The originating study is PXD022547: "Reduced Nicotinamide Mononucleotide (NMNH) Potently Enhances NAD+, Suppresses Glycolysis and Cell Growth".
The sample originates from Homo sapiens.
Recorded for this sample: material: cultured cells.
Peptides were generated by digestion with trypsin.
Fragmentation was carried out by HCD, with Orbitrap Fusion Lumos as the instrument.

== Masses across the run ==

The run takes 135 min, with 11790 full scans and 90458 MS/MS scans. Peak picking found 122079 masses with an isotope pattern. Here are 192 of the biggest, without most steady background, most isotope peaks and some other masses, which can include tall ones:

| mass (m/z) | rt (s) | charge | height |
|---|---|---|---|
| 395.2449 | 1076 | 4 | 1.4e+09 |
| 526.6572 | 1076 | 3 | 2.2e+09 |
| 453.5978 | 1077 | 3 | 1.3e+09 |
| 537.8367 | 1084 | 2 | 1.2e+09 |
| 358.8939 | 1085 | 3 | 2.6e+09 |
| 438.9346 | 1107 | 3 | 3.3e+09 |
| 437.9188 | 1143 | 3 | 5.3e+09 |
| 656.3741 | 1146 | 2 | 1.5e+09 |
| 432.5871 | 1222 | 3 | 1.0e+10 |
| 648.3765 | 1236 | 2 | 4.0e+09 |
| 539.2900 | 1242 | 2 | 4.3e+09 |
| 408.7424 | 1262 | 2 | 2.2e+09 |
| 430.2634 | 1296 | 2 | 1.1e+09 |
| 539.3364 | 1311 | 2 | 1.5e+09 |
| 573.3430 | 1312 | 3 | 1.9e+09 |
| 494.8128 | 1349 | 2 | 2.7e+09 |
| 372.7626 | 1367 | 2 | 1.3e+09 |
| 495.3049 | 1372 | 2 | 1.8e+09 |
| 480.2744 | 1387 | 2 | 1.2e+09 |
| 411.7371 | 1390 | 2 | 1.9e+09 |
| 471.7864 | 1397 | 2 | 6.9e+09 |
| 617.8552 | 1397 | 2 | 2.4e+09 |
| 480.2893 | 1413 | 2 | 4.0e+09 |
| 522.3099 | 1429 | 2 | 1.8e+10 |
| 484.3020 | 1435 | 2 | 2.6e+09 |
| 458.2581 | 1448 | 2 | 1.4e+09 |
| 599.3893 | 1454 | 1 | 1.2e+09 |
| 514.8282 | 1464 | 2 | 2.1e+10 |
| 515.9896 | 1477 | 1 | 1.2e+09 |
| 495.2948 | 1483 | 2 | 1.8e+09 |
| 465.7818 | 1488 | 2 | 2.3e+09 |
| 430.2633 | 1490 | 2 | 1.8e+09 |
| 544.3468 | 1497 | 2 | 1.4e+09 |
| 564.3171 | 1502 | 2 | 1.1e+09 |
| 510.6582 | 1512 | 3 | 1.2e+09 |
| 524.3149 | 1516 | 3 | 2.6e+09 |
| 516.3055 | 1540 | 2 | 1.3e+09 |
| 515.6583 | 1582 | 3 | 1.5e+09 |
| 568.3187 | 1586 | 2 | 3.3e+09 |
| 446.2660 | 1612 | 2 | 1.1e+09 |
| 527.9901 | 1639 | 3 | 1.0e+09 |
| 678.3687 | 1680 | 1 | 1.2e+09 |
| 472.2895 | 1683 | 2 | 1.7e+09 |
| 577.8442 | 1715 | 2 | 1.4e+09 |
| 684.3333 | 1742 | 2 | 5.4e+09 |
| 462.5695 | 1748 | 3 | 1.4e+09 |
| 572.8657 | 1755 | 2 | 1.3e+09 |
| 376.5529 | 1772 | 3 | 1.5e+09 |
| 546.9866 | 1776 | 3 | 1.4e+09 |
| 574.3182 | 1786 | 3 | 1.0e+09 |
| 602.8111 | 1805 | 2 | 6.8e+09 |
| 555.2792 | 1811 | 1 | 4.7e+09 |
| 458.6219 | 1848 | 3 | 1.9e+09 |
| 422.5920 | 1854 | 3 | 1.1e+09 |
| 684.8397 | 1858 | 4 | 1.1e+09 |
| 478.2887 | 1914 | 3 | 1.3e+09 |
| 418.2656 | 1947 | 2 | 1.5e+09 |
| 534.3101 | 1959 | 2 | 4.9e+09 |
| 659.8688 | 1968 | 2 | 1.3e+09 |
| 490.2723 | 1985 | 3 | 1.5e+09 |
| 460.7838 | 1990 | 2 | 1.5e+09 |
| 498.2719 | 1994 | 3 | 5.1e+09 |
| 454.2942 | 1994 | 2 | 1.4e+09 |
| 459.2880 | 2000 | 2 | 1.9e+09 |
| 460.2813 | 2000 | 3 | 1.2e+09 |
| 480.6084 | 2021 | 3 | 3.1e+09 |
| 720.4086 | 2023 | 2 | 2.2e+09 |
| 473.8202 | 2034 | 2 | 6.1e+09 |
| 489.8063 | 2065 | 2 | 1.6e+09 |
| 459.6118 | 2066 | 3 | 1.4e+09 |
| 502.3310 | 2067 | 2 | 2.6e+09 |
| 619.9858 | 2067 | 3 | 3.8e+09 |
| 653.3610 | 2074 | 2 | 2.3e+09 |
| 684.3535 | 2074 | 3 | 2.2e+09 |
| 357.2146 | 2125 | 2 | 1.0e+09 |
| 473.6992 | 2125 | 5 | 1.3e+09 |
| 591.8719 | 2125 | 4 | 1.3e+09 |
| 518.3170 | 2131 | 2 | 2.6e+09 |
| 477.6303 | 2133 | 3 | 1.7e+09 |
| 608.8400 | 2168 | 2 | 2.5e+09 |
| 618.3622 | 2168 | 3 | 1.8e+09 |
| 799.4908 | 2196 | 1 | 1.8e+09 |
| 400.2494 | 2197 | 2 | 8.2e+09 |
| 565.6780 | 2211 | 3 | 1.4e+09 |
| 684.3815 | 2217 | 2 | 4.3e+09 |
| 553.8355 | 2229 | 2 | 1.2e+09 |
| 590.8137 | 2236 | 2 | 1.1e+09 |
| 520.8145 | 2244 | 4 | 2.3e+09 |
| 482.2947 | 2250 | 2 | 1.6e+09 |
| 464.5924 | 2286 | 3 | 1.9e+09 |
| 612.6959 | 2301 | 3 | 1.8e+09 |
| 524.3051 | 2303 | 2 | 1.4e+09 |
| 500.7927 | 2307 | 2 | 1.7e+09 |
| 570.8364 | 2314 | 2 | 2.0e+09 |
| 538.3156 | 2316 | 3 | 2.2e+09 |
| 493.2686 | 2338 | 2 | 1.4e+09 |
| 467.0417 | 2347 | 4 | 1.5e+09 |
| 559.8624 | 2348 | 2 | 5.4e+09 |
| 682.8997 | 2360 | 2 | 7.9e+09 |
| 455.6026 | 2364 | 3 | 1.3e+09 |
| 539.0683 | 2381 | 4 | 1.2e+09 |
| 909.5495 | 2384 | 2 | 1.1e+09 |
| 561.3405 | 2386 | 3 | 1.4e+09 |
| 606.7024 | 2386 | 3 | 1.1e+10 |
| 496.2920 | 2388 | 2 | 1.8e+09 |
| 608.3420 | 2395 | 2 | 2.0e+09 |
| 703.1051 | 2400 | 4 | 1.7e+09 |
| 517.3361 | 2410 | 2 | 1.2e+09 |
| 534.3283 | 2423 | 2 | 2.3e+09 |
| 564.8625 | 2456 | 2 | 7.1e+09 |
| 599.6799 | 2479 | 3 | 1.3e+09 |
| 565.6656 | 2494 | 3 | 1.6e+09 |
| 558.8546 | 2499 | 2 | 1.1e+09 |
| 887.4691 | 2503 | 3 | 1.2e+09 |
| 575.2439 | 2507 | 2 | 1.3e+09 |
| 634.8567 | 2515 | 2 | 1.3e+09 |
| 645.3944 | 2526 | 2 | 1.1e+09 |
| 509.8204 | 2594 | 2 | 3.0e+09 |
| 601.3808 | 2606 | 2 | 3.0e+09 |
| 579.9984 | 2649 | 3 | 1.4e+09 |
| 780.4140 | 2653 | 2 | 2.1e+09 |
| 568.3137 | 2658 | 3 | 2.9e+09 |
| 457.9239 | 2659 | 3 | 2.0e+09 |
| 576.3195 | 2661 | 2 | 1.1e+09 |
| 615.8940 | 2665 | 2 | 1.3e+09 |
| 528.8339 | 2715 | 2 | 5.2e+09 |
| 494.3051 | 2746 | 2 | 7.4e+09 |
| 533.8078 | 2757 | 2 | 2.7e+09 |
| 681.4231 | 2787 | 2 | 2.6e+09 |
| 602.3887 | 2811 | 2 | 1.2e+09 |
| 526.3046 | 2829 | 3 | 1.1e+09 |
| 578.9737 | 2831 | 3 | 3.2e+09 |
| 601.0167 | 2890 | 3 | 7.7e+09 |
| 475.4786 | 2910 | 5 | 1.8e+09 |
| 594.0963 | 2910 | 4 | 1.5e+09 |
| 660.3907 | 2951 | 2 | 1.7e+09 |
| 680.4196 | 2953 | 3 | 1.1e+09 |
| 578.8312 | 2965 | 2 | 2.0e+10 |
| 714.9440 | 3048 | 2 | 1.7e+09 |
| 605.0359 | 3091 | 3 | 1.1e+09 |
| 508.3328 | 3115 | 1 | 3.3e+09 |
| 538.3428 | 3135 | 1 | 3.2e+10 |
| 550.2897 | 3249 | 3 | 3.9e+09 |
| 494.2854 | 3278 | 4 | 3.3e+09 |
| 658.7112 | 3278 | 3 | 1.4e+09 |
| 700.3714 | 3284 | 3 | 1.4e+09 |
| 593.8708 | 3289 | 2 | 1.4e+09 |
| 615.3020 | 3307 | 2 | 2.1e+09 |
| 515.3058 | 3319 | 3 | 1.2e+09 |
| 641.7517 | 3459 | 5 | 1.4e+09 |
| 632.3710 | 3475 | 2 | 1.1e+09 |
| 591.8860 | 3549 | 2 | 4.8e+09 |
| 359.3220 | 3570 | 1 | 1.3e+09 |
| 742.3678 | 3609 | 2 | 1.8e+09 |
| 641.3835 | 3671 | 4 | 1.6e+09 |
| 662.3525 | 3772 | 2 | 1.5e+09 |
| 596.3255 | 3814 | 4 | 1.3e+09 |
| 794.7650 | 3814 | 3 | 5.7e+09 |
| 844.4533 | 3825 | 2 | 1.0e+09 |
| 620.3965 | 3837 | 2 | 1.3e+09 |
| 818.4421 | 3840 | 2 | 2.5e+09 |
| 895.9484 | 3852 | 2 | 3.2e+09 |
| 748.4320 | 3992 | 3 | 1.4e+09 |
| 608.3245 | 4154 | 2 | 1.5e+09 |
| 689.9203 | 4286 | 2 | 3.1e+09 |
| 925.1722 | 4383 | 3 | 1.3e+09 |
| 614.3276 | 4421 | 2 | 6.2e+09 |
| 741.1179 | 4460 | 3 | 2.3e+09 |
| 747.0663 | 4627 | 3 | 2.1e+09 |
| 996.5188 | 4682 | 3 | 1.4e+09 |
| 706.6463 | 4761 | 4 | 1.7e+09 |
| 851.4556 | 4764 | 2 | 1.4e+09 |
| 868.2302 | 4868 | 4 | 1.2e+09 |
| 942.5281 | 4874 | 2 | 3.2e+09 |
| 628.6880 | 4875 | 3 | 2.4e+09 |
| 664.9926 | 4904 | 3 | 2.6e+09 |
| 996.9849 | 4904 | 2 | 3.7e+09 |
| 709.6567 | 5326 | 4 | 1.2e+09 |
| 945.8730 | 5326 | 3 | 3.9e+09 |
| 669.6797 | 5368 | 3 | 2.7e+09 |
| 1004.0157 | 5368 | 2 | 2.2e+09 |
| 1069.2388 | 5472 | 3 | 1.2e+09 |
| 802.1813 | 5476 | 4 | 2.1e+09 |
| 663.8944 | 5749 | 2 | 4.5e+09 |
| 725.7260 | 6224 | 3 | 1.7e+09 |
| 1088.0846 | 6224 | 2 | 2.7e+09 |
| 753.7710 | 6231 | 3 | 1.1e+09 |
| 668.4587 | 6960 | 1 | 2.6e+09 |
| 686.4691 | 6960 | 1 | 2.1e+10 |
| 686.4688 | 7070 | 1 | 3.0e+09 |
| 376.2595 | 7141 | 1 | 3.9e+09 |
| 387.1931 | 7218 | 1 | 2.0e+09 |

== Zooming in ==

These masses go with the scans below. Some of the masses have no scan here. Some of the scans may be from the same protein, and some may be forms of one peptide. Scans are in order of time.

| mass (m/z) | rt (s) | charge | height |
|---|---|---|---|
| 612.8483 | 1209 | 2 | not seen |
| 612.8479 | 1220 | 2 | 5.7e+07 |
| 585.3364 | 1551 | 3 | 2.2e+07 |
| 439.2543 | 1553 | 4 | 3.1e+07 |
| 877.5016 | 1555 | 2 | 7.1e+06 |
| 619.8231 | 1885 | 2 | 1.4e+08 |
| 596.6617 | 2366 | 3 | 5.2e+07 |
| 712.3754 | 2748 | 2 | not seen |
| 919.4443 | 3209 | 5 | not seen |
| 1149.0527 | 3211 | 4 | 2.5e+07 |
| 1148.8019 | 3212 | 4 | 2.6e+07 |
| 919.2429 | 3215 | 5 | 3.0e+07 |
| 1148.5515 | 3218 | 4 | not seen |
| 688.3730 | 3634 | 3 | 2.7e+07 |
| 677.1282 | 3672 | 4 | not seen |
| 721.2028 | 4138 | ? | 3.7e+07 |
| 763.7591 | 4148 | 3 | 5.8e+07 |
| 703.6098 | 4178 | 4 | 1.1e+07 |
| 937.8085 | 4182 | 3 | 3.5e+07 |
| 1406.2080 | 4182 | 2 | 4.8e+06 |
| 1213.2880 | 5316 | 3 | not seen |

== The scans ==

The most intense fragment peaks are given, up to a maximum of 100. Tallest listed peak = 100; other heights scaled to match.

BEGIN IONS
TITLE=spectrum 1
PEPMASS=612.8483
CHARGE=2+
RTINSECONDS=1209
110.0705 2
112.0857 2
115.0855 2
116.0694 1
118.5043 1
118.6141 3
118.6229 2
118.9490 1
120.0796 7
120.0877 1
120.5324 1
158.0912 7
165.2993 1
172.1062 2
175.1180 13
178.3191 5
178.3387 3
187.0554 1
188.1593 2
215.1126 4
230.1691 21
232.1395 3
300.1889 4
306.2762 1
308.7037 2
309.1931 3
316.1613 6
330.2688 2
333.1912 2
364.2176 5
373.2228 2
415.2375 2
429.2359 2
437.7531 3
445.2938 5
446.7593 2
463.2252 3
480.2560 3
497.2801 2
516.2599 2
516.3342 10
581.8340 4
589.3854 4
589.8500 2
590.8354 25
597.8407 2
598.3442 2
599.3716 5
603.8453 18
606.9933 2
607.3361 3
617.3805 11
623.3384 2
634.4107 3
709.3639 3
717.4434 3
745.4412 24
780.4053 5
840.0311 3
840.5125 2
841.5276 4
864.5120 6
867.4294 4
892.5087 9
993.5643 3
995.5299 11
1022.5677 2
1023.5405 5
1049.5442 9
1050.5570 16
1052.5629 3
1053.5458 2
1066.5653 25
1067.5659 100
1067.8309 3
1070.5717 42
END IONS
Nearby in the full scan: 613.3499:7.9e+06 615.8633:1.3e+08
Likeliest peptide: (tmt)-KSATQFTGR - 75%; alternatively K(tmt)SATQFTGR - 15%
These differ only in where the modification sits.
Protein: NAD(P)H-hydrate epimerase (NAXE, Q8NCW5)
Annotation for the first candidate: 745.4412 = b5, 230.1691 = whole tag, 603.8453 = parent-18^2+, 175.1180 = y1, 617.3805 = b4, 516.3342 = b3, 892.5087 = b6, 158.0912 = y1-17, 120.0796 = F immonium, 316.1613 = y3-17, 864.5120 = a6, 364.2176 = b5-18^2+, 445.2938 = b2, 599.3716 = b4-18, 780.4053 = y7, 300.1889 = b4-18^2+, 215.1126 = y2-17, 867.4294 = y8, 589.3854 = a4, 232.1395 = y2, 309.1931 = b4^2+, 709.3639 = y6, 480.2560 = y4, 993.5643 = b7, 437.7531 = b6-18^2+, 463.2252 = y4-17, 717.4434 = a5, 330.2688 = a1, 333.1912 = y3, 497.2801 = b7^2+, 373.2228 = b5^2+, 112.0857 = R-17 immonium, 446.7593 = b6^2+

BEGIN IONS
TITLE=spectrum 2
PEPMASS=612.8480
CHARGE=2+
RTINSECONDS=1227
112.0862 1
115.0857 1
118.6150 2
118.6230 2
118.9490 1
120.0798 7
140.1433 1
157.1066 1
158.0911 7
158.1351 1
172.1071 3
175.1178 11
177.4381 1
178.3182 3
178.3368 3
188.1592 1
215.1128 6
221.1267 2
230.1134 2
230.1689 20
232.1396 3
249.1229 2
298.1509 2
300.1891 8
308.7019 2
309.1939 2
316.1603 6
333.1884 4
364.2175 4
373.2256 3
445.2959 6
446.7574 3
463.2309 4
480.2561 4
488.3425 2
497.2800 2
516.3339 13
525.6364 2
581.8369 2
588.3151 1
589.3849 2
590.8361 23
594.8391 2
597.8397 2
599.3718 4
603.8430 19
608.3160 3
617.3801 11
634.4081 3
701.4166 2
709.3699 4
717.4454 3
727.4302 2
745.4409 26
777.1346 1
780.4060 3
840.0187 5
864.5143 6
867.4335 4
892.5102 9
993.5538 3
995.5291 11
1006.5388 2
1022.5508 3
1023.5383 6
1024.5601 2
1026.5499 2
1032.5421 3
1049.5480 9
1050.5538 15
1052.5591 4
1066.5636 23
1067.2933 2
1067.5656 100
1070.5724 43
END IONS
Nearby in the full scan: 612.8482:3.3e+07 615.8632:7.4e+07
Likeliest peptide: (tmt)-KSATQFTGR - 70%; alternatively K(tmt)SATQFTGR - 25%
These differ only in where the modification sits.
Protein: NAD(P)H-hydrate epimerase (NAXE, Q8NCW5)
Annotation for the first candidate: 745.4409 = b5, 230.1689 = whole tag, 603.8430 = parent-18^2+, 516.3339 = b3, 175.1178 = y1, 617.3801 = b4, 892.5102 = b6, 300.1891 = b4-18^2+, 120.0798 = F immonium, 158.0911 = y1-17, 864.5143 = a6, 316.1603 = y3-17, 445.2959 = b2, 215.1128 = y2-17, 364.2175 = b5-18^2+, 599.3718 = b4-18, 867.4335 = y8, 463.2309 = y4-17, 333.1884 = y3, 709.3699 = y6, 480.2561 = y4, 717.4454 = a5, 993.5538 = b7, 232.1396 = y2, 373.2256 = b5^2+, 608.3160 = y5, 780.4060 = y7, 446.7574 = b6^2+, 488.3425 = a3, 589.3849 = a4, 727.4302 = b5-18, 497.2800 = b7^2+, 309.1939 = b4^2+, 112.0862 = R-17 immonium, 157.1066 = y1-18

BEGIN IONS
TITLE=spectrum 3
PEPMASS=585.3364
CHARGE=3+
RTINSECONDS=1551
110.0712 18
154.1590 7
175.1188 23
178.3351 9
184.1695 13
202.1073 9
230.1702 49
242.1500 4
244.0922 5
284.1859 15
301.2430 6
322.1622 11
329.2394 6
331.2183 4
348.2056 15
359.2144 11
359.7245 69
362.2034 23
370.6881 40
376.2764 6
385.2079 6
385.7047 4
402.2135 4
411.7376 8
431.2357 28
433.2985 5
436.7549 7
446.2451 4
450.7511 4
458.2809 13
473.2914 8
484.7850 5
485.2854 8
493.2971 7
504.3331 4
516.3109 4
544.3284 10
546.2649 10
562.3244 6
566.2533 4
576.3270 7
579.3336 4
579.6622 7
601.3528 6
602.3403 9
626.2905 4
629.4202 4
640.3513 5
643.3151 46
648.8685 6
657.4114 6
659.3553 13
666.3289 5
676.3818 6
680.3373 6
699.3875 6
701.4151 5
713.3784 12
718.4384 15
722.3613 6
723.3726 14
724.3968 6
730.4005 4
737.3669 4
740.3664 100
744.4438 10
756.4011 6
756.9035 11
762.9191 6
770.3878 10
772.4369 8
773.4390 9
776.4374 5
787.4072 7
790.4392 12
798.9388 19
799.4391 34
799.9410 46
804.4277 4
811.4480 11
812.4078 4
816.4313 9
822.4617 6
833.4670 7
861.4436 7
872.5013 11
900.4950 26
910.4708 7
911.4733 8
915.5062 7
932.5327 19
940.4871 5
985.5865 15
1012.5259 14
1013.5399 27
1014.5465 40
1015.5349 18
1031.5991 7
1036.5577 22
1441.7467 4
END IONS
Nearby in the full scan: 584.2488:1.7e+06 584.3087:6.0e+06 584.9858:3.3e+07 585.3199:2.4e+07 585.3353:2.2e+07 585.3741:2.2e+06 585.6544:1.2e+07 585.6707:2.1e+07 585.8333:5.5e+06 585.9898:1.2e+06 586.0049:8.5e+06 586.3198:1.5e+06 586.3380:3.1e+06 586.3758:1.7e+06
Likeliest peptide: (tmt)-VEQHVVDGK(tmt)ER - 99%
Protein: RNA-splicing ligase RtcB homolog (RTCB, Q9Y3I0)
Annotation: 359.7245 = y4^2+, 230.1702 = whole tag, 362.2034 = b4^2+, 175.1188 = y1, 1036.5577 = b7, 932.5327 = y6, 110.0712 = H immonium, 718.4384 = y4, 458.2809 = b2, 659.3553 = int. DGK(tmt)E, 790.4392 = b10^2+, 713.3784 = y10^2+, 544.3284 = int. GK(tmt)E, 816.4313 = y5-17, 411.7376 = b5^2+, 1031.5991 = y7, 833.4670 = y5, 915.5062 = y6-17, 576.3270 = y8-17^2+, 579.6622 = parent-17^3+, 329.2394 = b1, 648.8685 = y9^2+, 822.4617 = b5, 301.2430 = a1, 640.3513 = y9-17^2+, 701.4151 = y4-17, 516.3109 = y7^2+, 579.3336 = parent-18^3+, 331.2183 = y3^2+
Looks chimeric with: (tmt)-ESGYAGK(tmt)/2 at m/z 585.33, with 376.2764 = y1, 433.2985 = y2, 446.2451 = b2, 504.3331 = y3, 666.3289 = b4, 737.3669 = b5, 811.4480 = y6

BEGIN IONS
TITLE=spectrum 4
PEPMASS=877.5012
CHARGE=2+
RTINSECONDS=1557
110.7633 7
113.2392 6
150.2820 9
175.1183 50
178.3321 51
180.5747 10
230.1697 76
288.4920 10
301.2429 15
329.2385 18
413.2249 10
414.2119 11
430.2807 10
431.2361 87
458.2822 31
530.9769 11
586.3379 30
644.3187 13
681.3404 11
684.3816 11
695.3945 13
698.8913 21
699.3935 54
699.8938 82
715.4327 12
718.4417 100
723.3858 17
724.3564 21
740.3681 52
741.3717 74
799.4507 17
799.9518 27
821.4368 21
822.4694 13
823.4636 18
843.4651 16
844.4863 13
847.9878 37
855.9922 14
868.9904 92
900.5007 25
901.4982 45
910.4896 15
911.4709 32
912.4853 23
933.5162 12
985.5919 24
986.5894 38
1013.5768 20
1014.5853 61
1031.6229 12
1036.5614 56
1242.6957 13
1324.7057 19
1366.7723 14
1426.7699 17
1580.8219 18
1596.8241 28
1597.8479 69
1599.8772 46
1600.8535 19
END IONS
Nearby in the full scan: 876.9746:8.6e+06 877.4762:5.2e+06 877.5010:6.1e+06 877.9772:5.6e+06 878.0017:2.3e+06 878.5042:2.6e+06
The same neutral mass as scan 3, in a different charge state and at about the same time. The peaks in common include scan 3's b1, b2, b5, b7, y1 and y4.
Likeliest peptide: (tmt)-VEQHVVDGK(tmt)ER - 99%
Protein: RNA-splicing ligase RtcB homolog (RTCB, Q9Y3I0)
Annotation: 718.4417 = y4, 868.9904 = parent-17^2+, 230.1697 = whole tag, 1014.5853 = y7-17, 1036.5614 = b7, 175.1183 = y1, 458.2822 = b2, 586.3379 = b3, 1013.5768 = y7-18, 329.2385 = b1, 723.3858 = b4, 301.2429 = a1, 822.4694 = b5, 430.2807 = a2

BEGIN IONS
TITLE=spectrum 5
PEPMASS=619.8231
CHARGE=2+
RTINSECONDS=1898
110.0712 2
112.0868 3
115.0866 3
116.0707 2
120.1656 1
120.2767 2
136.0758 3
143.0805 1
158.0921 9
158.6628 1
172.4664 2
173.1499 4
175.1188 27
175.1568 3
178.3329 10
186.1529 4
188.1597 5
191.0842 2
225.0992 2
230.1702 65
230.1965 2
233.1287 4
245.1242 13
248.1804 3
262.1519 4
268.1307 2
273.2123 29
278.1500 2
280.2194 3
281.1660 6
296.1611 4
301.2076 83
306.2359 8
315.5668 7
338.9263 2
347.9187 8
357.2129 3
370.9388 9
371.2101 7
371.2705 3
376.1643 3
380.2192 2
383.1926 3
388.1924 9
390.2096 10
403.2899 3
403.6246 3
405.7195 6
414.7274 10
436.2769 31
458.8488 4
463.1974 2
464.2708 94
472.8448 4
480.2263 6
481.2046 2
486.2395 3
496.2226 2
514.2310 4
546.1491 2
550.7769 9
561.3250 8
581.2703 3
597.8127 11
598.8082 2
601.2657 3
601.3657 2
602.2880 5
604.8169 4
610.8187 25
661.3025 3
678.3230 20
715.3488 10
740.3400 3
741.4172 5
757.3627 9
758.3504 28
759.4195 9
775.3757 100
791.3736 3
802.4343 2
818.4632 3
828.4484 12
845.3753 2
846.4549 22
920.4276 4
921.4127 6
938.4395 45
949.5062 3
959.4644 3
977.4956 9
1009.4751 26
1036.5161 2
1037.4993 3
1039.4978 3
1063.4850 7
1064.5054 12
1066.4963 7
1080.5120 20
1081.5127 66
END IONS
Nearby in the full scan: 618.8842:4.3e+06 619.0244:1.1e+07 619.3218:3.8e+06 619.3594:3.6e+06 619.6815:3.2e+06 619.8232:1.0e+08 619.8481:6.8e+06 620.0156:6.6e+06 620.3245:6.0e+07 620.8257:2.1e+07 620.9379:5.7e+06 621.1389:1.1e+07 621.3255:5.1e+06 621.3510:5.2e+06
Likeliest peptide: (tmt)-AYPPTSMSR - 99%
Protein: NAD(P)H-hydrate epimerase (NAXE, Q8NCW5)
Annotation: 775.3757 = y7, 464.2708 = b2, 301.2076 = b1, 230.1702 = whole tag, 938.4395 = y8, 436.2769 = a2, 273.2123 = a1, 758.3504 = y7-17, 175.1188 = y1, 610.8187 = parent-18^2+, 846.4549 = b6, 678.3230 = y6, 245.1242 = y2-17, 828.4484 = b6-18, 388.1924 = y7^2+, 158.0921 = y1-17, 977.4956 = b7, 759.4195 = b5, 757.3627 = y7-18, 561.3250 = b3, 921.4127 = y8-17, 480.2263 = y4, 741.4172 = b5-18, 296.1611 = int. PPT, 920.4276 = y8-18, 262.1519 = y2, 514.2310 = int. PPTSM, 383.1926 = int. PPTS, 376.1643 = y3-17, 661.3025 = y6-17, 949.5062 = a7, 818.4632 = a6, 581.2703 = y5, 601.2657 = int. PPTSMS, 112.0868 = R-17 immonium, 136.0758 = Y immonium, 278.1500 = int. PPT-18, 463.1974 = y4-17

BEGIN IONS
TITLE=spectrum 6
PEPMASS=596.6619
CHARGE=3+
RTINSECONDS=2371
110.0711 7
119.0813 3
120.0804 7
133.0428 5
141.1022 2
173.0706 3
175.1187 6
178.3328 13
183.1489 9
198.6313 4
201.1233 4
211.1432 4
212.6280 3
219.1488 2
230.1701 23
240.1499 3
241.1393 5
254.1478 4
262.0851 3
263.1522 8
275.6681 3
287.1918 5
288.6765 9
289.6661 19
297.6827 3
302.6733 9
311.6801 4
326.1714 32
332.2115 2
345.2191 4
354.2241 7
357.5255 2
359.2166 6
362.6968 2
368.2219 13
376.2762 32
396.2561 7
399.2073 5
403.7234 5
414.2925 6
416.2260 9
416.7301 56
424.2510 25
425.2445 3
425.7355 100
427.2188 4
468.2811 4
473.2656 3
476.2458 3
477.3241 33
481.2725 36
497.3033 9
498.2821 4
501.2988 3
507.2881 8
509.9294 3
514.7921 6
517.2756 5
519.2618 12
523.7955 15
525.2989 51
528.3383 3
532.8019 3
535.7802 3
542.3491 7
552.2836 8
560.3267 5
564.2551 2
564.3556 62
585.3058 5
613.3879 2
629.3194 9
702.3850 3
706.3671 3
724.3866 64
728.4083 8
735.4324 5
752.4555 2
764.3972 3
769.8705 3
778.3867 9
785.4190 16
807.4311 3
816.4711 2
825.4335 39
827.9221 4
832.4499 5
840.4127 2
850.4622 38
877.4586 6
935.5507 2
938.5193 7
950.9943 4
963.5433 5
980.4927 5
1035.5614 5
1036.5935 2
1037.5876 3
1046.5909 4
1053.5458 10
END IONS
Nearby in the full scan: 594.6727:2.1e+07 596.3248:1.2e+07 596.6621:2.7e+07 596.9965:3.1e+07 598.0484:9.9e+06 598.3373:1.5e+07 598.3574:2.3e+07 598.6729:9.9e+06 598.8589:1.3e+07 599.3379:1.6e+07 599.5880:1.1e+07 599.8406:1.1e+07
Likeliest peptide: (tmt)-GHTPLDLTC(cam)STK(tmt) - 99%
Protein: Nuclear factor NF-kappa-B p100 subunit (NFKB2, Q00653)
Annotation: 425.7355 = b6^2+, 724.3866 = y4, 564.3556 = y3, 416.7301 = b6-18^2+, 525.2989 = b3, 825.4335 = y5, 850.4622 = b6, 477.3241 = y2, 376.2762 = y1, 326.1714 = int. PLD, 424.2510 = b2, 230.1701 = whole tag, 523.7955 = b8-18^2+, 368.2219 = b5^2+, 1053.5458 = y7, 183.1489 = int. PL-28, 497.3033 = a3, 302.6733 = b4-18^2+, 263.1522 = b3^2+, 507.2881 = b3-18, 938.5193 = y6, 396.2561 = a2, 110.0711 = H immonium, 359.2166 = b5-18^2+, 963.5433 = b7, 287.1918 = b1, 832.4499 = b6-18, 133.0428 = C(cam) immonium, 735.4324 = b5, 427.2188 = int. TPLD, 254.1478 = b3-18^2+, 1046.5909 = b8-18, 311.6801 = b4^2+, 211.1432 = int. PL, 262.0851 = int. TC(cam), 532.8019 = b8^2+, 212.6280 = b2^2+, 807.4311 = y5-18, 362.6968 = y4^2+, 935.5507 = a7

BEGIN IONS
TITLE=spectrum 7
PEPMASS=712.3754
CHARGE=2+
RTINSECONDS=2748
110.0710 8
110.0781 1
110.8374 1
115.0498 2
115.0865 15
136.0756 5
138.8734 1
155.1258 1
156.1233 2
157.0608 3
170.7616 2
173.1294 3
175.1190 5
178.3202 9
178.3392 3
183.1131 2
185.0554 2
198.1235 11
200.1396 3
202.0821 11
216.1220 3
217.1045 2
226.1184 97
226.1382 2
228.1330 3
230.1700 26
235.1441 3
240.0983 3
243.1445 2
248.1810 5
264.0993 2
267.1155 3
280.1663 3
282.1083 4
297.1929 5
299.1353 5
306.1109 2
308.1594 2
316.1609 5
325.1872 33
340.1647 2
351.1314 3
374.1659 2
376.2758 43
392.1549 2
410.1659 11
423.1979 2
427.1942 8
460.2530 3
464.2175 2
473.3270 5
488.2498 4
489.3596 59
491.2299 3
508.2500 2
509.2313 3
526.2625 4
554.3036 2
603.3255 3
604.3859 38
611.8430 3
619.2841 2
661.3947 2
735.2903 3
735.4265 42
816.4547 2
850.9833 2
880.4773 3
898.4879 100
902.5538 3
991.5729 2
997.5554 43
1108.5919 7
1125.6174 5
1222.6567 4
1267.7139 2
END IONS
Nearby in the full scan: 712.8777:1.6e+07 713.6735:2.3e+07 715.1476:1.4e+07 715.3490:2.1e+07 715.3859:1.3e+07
Likeliest peptide: SNPQVYMDIK(tmt) - 99%
Protein: Peptidyl-prolyl cis-trans isomerase E (PPIE, Q9UNP9)
Annotation: 898.4879 = y5, 226.1184 = int. PQ, 489.3596 = y2, 376.2758 = y1, 997.5554 = y6, 735.4265 = y4, 604.3859 = y3, 325.1872 = int. PQV, 230.1700 = whole tag, 198.1235 = int. PQ-28, 410.1659 = b4-17, 202.0821 = b2, 427.1942 = b4, 1108.5919 = y7-17, 1125.6174 = y7, 299.1353 = b3, 136.0756 = Y immonium, 488.2498 = int. PQVY, 526.2625 = b5, 282.1083 = b3-17, 509.2313 = b5-17, 228.1330 = int. QV, 611.8430 = y8^2+, 603.3255 = y8-17^2+, 200.1396 = int. QV-28, 880.4773 = y5-18, 554.3036 = y7-18^2+, 508.2500 = b5-18, 185.0554 = b2-17

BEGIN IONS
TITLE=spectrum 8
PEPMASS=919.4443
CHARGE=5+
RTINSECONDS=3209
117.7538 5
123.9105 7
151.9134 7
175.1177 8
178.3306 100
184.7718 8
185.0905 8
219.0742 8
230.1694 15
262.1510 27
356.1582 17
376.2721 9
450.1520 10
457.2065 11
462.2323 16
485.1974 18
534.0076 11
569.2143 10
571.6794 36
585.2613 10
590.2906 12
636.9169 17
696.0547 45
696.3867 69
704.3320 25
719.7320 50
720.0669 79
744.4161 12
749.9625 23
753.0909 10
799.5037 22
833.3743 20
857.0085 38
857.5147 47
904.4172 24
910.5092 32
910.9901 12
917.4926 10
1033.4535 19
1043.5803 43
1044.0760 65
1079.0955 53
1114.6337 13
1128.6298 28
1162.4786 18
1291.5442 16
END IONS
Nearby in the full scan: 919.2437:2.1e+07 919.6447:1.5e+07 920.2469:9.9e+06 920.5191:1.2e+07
Likeliest peptide: (tmt)-K(tmt)AK(tmt)QEPEVN(deam)GGSGDAVPSGNEVSENMEEEAENQAESR with an M+2 precursor - 90%
Protein: Nuclear autoantigenic sperm protein (NASP, P49321)
Annotation: 720.0669 = b15^3+ isotope, 696.3867 = b14^3+ isotope, 1044.0760 = b14^2+ isotope, 1079.0955 = b15^2+, 719.7320 = b15^3+, 857.5147 = b9^2+ isotope, 696.0547 = b14^3+, 1043.5803 = b14^2+, 857.0085 = b9^2+, 571.6794 = b9^3+, 1128.6298 = b16^2+, 262.1510 = y2, 704.3320 = y6, 904.4172 = y8, 749.9625 = b7^2+, 799.5037 = b8^2+, 833.3743 = y7, 1033.4535 = y9, 485.1974 = int. PSGNE, 356.1582 = int. PSGN, 636.9169 = b5^2+, 462.2323 = y4, 1291.5442 = y11, 230.1694 = whole tag, 590.2906 = y5, 175.1177 = y1, 185.0905 = int. PS

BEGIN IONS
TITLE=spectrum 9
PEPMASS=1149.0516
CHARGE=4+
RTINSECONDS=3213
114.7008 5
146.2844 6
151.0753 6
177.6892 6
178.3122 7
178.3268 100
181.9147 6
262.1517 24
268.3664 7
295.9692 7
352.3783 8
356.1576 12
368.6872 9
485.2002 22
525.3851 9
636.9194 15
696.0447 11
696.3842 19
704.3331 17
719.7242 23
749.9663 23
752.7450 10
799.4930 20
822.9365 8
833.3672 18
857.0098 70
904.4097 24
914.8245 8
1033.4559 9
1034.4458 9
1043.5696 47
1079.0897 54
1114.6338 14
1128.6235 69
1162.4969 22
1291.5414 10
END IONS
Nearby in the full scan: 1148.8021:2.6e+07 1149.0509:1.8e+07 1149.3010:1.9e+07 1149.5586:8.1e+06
Likeliest peptide: (tmt)-K(tmt)AK(tmt)QEPEVN(deam)GGSGDAVPSGNEVSENMEEEAENQAESR with an M+2 precursor - 90%
Protein: Nuclear autoantigenic sperm protein (NASP, P49321)
Annotation: 857.0098 = b9^2+, 1128.6235 = b16^2+, 1079.0897 = b15^2+, 1043.5696 = b14^2+, 904.4097 = y8, 262.1517 = y2, 719.7242 = b15^3+, 749.9663 = b7^2+, 1162.4969 = y10, 485.2002 = int. PSGNE, 799.4930 = b8^2+, 696.3842 = b14^3+ isotope, 833.3672 = y7, 704.3331 = y6, 636.9194 = b5^2+, 356.1576 = int. PSGN, 696.0447 = b14^3+, 752.7450 = b16^3+, 1291.5414 = y11, 1033.4559 = y9

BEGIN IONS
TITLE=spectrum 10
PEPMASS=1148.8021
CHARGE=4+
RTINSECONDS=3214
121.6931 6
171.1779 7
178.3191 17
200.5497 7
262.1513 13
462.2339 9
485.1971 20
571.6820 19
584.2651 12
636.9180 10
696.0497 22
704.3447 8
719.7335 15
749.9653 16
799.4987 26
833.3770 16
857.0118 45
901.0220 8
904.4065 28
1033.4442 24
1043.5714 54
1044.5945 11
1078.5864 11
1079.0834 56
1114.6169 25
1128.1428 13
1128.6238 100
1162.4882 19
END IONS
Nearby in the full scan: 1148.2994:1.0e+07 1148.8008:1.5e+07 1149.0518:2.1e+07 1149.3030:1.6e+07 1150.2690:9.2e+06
Likeliest peptide: (tmt)-K(tmt)AK(tmt)QEPEVN(deam)GGSGDAVPSGNEVSENMEEEAENQAESR with an M+1 precursor - 90%
Protein: Nuclear autoantigenic sperm protein (NASP, P49321)
Annotation: 1128.6238 = b16^2+, 1079.0834 = b15^2+, 1043.5714 = b14^2+, 857.0118 = b9^2+, 904.4065 = y8, 799.4987 = b8^2+, 1033.4442 = y9, 696.0497 = b14^3+, 485.1971 = int. PSGNE, 1162.4882 = y10, 571.6820 = b9^3+, 833.3770 = y7, 749.9653 = b7^2+, 719.7335 = b15^3+, 262.1513 = y2, 584.2651 = int. PSGNEV, 636.9180 = b5^2+, 462.2339 = y4, 704.3447 = y6

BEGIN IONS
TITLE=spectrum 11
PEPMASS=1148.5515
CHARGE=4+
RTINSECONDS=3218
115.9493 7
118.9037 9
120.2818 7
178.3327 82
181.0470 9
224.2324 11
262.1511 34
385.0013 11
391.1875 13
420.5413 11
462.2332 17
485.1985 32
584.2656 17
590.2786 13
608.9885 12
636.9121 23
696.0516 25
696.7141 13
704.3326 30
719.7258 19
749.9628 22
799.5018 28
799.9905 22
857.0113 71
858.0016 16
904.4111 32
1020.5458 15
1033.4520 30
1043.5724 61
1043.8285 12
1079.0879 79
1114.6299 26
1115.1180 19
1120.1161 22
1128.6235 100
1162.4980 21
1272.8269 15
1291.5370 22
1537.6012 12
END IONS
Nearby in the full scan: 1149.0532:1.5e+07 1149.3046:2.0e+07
Likeliest peptide: (tmt)-K(tmt)AK(tmt)QEPEVN(deam)GGSGDAVPSGNEVSENMEEEAENQAESR - 85%; alternatively none of these - 15%
Protein: Nuclear autoantigenic sperm protein (NASP, P49321)
Annotation: 1128.6235 = b16^2+, 1079.0879 = b15^2+, 857.0113 = b9^2+, 1043.5724 = b14^2+, 262.1511 = y2, 485.1985 = int. PSGNE, 904.4111 = y8, 1033.4520 = y9, 704.3326 = y6, 799.5018 = b8^2+, 696.0516 = b14^3+, 636.9121 = b5^2+, 1120.1161 = b16-17^2+, 749.9628 = b7^2+, 1291.5370 = y11, 1162.4980 = y10, 719.7258 = b15^3+, 462.2332 = y4, 584.2656 = int. PSGNEV, 1272.8269 = b5

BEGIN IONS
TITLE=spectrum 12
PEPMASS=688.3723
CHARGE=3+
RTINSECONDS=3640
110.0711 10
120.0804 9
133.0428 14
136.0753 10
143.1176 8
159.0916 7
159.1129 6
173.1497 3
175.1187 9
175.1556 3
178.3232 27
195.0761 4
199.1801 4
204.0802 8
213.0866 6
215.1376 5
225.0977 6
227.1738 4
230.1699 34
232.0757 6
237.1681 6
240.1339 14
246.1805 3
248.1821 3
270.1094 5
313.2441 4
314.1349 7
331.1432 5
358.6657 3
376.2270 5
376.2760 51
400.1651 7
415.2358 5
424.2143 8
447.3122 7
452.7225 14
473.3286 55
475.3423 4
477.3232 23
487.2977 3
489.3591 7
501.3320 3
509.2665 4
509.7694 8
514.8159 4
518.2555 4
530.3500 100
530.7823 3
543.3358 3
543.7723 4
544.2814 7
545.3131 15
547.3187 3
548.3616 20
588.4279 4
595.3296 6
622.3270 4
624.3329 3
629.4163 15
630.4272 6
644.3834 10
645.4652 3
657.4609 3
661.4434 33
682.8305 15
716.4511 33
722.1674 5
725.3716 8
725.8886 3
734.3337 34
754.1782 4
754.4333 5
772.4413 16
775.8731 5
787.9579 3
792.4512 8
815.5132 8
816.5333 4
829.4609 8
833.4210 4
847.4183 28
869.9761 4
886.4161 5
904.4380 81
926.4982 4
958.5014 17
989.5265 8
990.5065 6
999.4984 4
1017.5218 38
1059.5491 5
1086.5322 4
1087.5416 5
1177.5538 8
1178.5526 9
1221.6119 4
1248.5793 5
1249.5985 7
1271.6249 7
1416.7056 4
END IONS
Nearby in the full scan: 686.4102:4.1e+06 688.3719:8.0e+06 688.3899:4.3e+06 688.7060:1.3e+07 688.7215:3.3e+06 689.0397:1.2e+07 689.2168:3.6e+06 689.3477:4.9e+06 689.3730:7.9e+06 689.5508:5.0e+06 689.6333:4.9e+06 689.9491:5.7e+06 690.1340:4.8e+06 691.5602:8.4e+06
Likeliest peptide: (tmt)-QC(cam)SELGIC(cam)AVSVGPK(tmt) - 99%
Protein: Nuclear factor NF-kappa-B p100 subunit (NFKB2, Q00653)
Annotation: 530.3500 = y3, 904.4380 = b6, 473.3286 = y2, 376.2760 = y1, 1017.5218 = b7, 230.1699 = whole tag, 734.3337 = b4, 716.4511 = y5, 847.4183 = b5, 629.4163 = y4, 133.0428 = C(cam) immonium, 1178.5526 = b8 isotope, 204.0802 = int. C(cam)A-28, 1177.5538 = b8, 815.5132 = y6, 989.5265 = a7, 237.1681 = y2^2+, 232.0757 = int. C(cam)A, 331.1432 = int. GIC(cam), 1248.5793 = b9, 518.2555 = b2
Looks chimeric with: (tmt)-SVEVQGETETIIATK(tmt)/3 at m/z 688.39, with 477.3232 = y2, 545.3131 = b3, 548.3616 = y3, 644.3834 = b4, 661.4434 = y4, 772.4413 = b5, 829.4609 = b6, 958.5014 = b7, 1059.5491 = b8

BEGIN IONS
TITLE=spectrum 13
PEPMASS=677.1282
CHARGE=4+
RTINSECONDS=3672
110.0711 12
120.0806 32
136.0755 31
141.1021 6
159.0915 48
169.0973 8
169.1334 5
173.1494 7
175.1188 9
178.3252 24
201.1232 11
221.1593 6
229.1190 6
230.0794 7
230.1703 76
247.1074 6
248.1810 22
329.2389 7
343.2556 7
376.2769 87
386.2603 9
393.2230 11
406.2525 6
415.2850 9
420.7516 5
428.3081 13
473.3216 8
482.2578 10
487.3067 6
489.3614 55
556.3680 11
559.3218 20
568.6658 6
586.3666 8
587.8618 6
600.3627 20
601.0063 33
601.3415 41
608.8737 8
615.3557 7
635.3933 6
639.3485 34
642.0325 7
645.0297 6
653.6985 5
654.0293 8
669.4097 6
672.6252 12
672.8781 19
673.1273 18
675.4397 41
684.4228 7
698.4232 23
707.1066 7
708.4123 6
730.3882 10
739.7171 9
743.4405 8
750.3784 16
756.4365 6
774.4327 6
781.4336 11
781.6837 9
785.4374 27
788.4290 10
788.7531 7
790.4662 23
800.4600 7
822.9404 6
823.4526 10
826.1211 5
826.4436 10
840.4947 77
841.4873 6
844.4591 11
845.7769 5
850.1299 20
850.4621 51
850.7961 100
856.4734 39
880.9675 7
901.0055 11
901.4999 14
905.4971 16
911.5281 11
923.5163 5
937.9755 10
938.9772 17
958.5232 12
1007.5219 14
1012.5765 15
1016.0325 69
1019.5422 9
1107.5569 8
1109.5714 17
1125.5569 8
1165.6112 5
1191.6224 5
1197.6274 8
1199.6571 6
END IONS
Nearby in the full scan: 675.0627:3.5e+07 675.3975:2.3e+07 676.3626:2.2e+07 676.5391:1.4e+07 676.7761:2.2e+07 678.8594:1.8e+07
Likeliest peptide: (tmt)-IK(tmt)EGSSRPVWSDDDWLK(tmt) - 99%
Protein: Peptidyl-prolyl cis-trans isomerase E (PPIE, Q9UNP9)
Annotation: 376.2769 = y1, 230.1703 = whole tag, 1016.0325 = b14^2+, 489.3614 = y2, 159.0915 = W immonium, 675.4397 = y3, 601.3415 = b12^3+ isotope, 639.3485 = b13^3+, 601.0063 = b12^3+, 790.4662 = y4, 698.4232 = b9-17^2+, 600.3627 = b7-17^2+, 672.8781 = parent-17^4+, 673.1273 = parent-17^4+ isotope, 938.9772 = y14^2+, 905.4971 = y5, 1007.5219 = b14-17^2+, 901.4999 = b12^2+ isotope, 958.5232 = b13^2+, 672.6252 = parent-18^4+, 901.0055 = b12^2+, 788.4290 = y16^3+, 739.7171 = b15^3+, 415.2850 = b3^2+, 608.8737 = b7^2+, 1107.5569 = y7, 343.2556 = b1, 487.3067 = b5^2+, 406.2525 = b7^3+, 1165.6112 = b16^2+
Looks chimeric with: (tmt)-VVQNDAYTAPALPSSIR/3 at m/z 677.71, with 175.1188 = y1, 428.3081 = b2, 556.3680 = b3, 559.3218 = y5, 743.4405 = y7, 785.4374 = b5, 840.4947 = y8, 856.4734 = b6, 911.5281 = y9, 1012.5765 = y10, 1019.5422 = b7, 1191.6224 = b9

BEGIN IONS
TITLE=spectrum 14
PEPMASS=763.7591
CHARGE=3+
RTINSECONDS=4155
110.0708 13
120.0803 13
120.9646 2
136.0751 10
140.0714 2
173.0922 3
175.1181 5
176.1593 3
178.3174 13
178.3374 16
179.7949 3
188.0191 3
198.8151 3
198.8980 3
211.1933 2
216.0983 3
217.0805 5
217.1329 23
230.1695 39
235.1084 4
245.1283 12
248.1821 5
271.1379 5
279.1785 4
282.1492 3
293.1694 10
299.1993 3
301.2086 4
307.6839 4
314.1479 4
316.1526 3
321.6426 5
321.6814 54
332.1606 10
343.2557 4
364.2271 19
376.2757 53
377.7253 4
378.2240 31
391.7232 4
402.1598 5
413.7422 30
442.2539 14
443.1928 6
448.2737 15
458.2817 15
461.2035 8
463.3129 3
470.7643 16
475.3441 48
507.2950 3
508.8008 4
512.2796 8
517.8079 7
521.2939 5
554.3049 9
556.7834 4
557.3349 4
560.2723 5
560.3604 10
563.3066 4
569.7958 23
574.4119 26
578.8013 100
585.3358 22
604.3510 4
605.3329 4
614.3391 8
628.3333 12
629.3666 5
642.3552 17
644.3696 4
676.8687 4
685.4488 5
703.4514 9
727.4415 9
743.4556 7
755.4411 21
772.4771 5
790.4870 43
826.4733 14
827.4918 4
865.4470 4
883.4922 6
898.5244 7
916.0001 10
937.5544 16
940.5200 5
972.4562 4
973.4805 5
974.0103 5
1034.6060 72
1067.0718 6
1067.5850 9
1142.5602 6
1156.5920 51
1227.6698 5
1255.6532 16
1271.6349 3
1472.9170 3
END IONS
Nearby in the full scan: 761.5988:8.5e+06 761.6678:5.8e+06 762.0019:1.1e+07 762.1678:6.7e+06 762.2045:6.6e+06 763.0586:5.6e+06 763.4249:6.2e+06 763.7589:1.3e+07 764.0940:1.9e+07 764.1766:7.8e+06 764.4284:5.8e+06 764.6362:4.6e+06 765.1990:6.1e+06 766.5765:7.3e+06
Likeliest peptide: (tmt)-AFHGLAGGTDVPFSEVVK(tmt) - 99%
Protein: Xylulose kinase (XYLB, O75191)
Annotation: 578.8013 = b10^2+, 1034.6060 = y7, 321.6814 = b4^2+, 376.2757 = y1, 1156.5920 = b10, 475.3441 = y2, 790.4870 = y5, 230.1695 = whole tag, 378.2240 = b5^2+, 413.7422 = b6^2+, 574.4119 = y3, 569.7958 = b10-18^2+, 217.1329 = int. PF-28, 585.3358 = b3, 755.4411 = b5, 642.3552 = b4, 1255.6532 = b11, 937.5544 = y6, 470.7643 = b8^2+, 448.2737 = b2, 826.4733 = b6, 442.2539 = b7^2+, 110.0708 = H immonium, 120.0803 = F immonium, 245.1283 = int. PF, 628.3333 = b11^2+, 332.1606 = int. PFS, 293.1694 = b3^2+, 703.4514 = y4, 727.4415 = a5, 512.2796 = b9-18^2+, 461.2035 = int. PFSE, 517.8079 = y7^2+, 883.4922 = b7, 560.2723 = int. PFSEV, 217.0805 = int. TD, 772.4771 = y5-18, 521.2939 = b9^2+, 940.5200 = b8, 1227.6698 = a11, 685.4488 = y4-18, 557.3349 = a3, 676.8687 = b12^2+, 301.2086 = b1, 235.1084 = int. FS, 508.8008 = y7-18^2+, 314.1479 = int. PFS-18, 216.0983 = int. GGT, 316.1526 = int. TDV

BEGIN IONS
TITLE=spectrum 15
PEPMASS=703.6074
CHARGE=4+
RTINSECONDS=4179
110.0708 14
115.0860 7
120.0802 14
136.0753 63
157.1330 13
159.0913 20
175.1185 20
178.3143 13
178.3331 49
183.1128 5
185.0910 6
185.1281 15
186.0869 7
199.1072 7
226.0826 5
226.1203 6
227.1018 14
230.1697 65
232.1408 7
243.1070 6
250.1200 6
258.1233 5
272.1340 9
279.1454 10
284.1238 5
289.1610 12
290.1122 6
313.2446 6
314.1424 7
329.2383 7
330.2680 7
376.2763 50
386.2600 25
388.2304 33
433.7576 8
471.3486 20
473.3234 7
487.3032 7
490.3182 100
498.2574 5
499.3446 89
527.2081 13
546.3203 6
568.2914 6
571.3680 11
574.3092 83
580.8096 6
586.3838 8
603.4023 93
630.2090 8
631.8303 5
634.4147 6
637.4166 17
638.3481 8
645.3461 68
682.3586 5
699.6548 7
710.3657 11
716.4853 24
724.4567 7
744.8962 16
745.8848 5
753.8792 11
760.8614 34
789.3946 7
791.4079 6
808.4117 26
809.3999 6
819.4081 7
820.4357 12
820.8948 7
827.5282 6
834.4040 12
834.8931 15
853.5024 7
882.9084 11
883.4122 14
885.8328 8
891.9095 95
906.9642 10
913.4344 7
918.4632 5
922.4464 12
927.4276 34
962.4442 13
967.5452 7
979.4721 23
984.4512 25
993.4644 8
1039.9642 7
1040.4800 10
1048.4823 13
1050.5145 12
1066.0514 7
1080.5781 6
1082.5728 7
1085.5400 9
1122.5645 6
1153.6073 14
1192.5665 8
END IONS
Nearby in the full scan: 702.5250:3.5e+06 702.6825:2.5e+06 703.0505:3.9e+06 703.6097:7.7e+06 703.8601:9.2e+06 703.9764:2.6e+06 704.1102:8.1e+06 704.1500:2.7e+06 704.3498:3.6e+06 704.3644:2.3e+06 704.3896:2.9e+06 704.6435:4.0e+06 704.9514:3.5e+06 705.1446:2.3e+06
Likeliest peptide: IASPEGQDYLK(tmt)GMAAAGNYAWVNR - 99%
Protein: RNA-splicing ligase RtcB homolog (RTCB, Q9Y3I0)
Annotation: 574.3092 = y4, 645.3461 = y5, 230.1697 = whole tag, 136.0753 = Y immonium, 388.2304 = y3, 808.4117 = y6, 979.4721 = y8, 175.1185 = y1, 159.0913 = W immonium, 744.8962 = b12^2+, 185.1281 = b2, 962.4442 = y8-17, 157.1330 = a2, 527.2081 = int. PEGQD, 289.1610 = y2, 1050.5145 = y9, 922.4464 = y7, 710.3657 = y17^3+, 279.1454 = y4-17^2+, 272.1340 = y2-17, 634.4147 = int. YLK(tmt), 243.1070 = int. AGN, 498.2574 = b5, 284.1238 = int. PEG

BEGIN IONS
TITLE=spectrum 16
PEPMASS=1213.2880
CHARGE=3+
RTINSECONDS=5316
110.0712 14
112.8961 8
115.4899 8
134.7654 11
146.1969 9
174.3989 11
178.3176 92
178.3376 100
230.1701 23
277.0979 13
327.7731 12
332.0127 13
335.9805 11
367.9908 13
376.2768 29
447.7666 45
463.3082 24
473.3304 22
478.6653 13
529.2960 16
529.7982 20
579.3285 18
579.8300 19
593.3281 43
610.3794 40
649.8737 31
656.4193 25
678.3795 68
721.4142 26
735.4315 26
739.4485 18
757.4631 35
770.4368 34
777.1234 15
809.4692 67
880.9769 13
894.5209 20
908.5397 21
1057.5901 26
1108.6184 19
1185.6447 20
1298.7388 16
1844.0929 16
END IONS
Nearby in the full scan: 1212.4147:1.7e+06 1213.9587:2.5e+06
Likeliest peptide: (tmt)-LLAETHYQLGLAYGYNSQYDEAVAQFSK(tmt) - 99%
Protein: Nuclear autoantigenic sperm protein (NASP, P49321)
Annotation: 678.3795 = b10^2+, 809.4692 = y5, 447.7666 = b6^2+, 593.3281 = b8^2+, 610.3794 = y3, 757.4631 = b5, 770.4368 = b12^2+, 649.8737 = b9^2+, 376.2768 = y1, 721.4142 = y4-17, 1057.5901 = b7, 656.4193 = b4, 463.3082 = y2, 230.1701 = whole tag, 908.5397 = y6, 894.5209 = b6, 529.7982 = b7^2+ isotope, 1185.6447 = b8, 1108.6184 = y8, 739.4485 = b5-18, 529.2960 = b7^2+, 1298.7388 = b9, 110.0712 = H immonium

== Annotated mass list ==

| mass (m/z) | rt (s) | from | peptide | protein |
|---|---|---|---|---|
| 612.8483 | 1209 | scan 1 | (tmt)-KSATQFTGR (site uncertain) | NAXE |
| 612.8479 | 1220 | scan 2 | (tmt)-KSATQFTGR (site uncertain) | NAXE |
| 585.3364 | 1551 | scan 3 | (tmt)-VEQHVVDGK(tmt)ER | RTCB |
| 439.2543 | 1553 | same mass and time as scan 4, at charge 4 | (tmt)-VEQHVVDGK(tmt)ER | RTCB |
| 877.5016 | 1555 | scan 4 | (tmt)-VEQHVVDGK(tmt)ER | RTCB |
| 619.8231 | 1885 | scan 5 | (tmt)-AYPPTSMSR | NAXE |
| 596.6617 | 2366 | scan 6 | (tmt)-GHTPLDLTC(cam)STK(tmt) | NFKB2 |
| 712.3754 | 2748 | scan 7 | SNPQVYMDIK(tmt) | PPIE |
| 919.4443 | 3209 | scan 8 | (tmt)-K(tmt)AK(tmt)QEPEVN(deam)GGSGDAVPSGNEVSENMEEEAENQAESR with an M+2 precursor | NASP |
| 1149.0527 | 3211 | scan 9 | (tmt)-K(tmt)AK(tmt)QEPEVN(deam)GGSGDAVPSGNEVSENMEEEAENQAESR with an M+2 precursor | NASP |
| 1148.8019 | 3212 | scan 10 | (tmt)-K(tmt)AK(tmt)QEPEVN(deam)GGSGDAVPSGNEVSENMEEEAENQAESR with an M+1 precursor | NASP |
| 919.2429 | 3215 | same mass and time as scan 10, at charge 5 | (tmt)-K(tmt)AK(tmt)QEPEVN(deam)GGSGDAVPSGNEVSENMEEEAENQAESR with an M+1 precursor | NASP |
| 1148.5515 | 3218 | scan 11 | (tmt)-K(tmt)AK(tmt)QEPEVN(deam)GGSGDAVPSGNEVSENMEEEAENQAESR | NASP |
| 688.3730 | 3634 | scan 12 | (tmt)-QC(cam)SELGIC(cam)AVSVGPK(tmt) | NFKB2 |
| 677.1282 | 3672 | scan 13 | (tmt)-IK(tmt)EGSSRPVWSDDDWLK(tmt) | PPIE |
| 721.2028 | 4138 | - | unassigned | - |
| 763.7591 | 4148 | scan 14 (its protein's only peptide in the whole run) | (tmt)-AFHGLAGGTDVPFSEVVK(tmt) | XYLB (rests on one peptide) |
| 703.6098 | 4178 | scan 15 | IASPEGQDYLK(tmt)GMAAAGNYAWVNR | RTCB |
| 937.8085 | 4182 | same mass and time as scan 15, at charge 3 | IASPEGQDYLK(tmt)GMAAAGNYAWVNR | RTCB |
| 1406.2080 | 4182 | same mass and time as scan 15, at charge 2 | IASPEGQDYLK(tmt)GMAAAGNYAWVNR | RTCB |
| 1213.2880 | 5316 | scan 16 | (tmt)-LLAETHYQLGLAYGYNSQYDEAVAQFSK(tmt) | NASP |

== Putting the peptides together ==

- Scans 1, 2 and 5: 2 peptides of NAD(P)H-hydrate epimerase (NAXE, Q8NCW5). These scans cover residues 98-106 and 246-254 of its 288 residues.
- Scans 3, 4 and 15: 2 peptides of RNA-splicing ligase RtcB homolog (RTCB, Q9Y3I0). These scans cover residues 298-321 and 358-368 of its 505 residues.
- Scans 6 and 12: 2 peptides of Nuclear factor NF-kappa-B p100 subunit (NFKB2, Q00653). These scans cover residues 113-127 and 730-741 of its 900 residues.
- Scans 7 and 13: 2 peptides of Peptidyl-prolyl cis-trans isomerase E (PPIE, Q9UNP9). These scans cover residues 87-103 and 138-147 of its 301 residues.
- Scans 8, 9, 10, 11 and 16: 2 peptides of Nuclear autoantigenic sperm protein (NASP, P49321). These scans cover residues 582-609 and 734-770 of its 788 residues.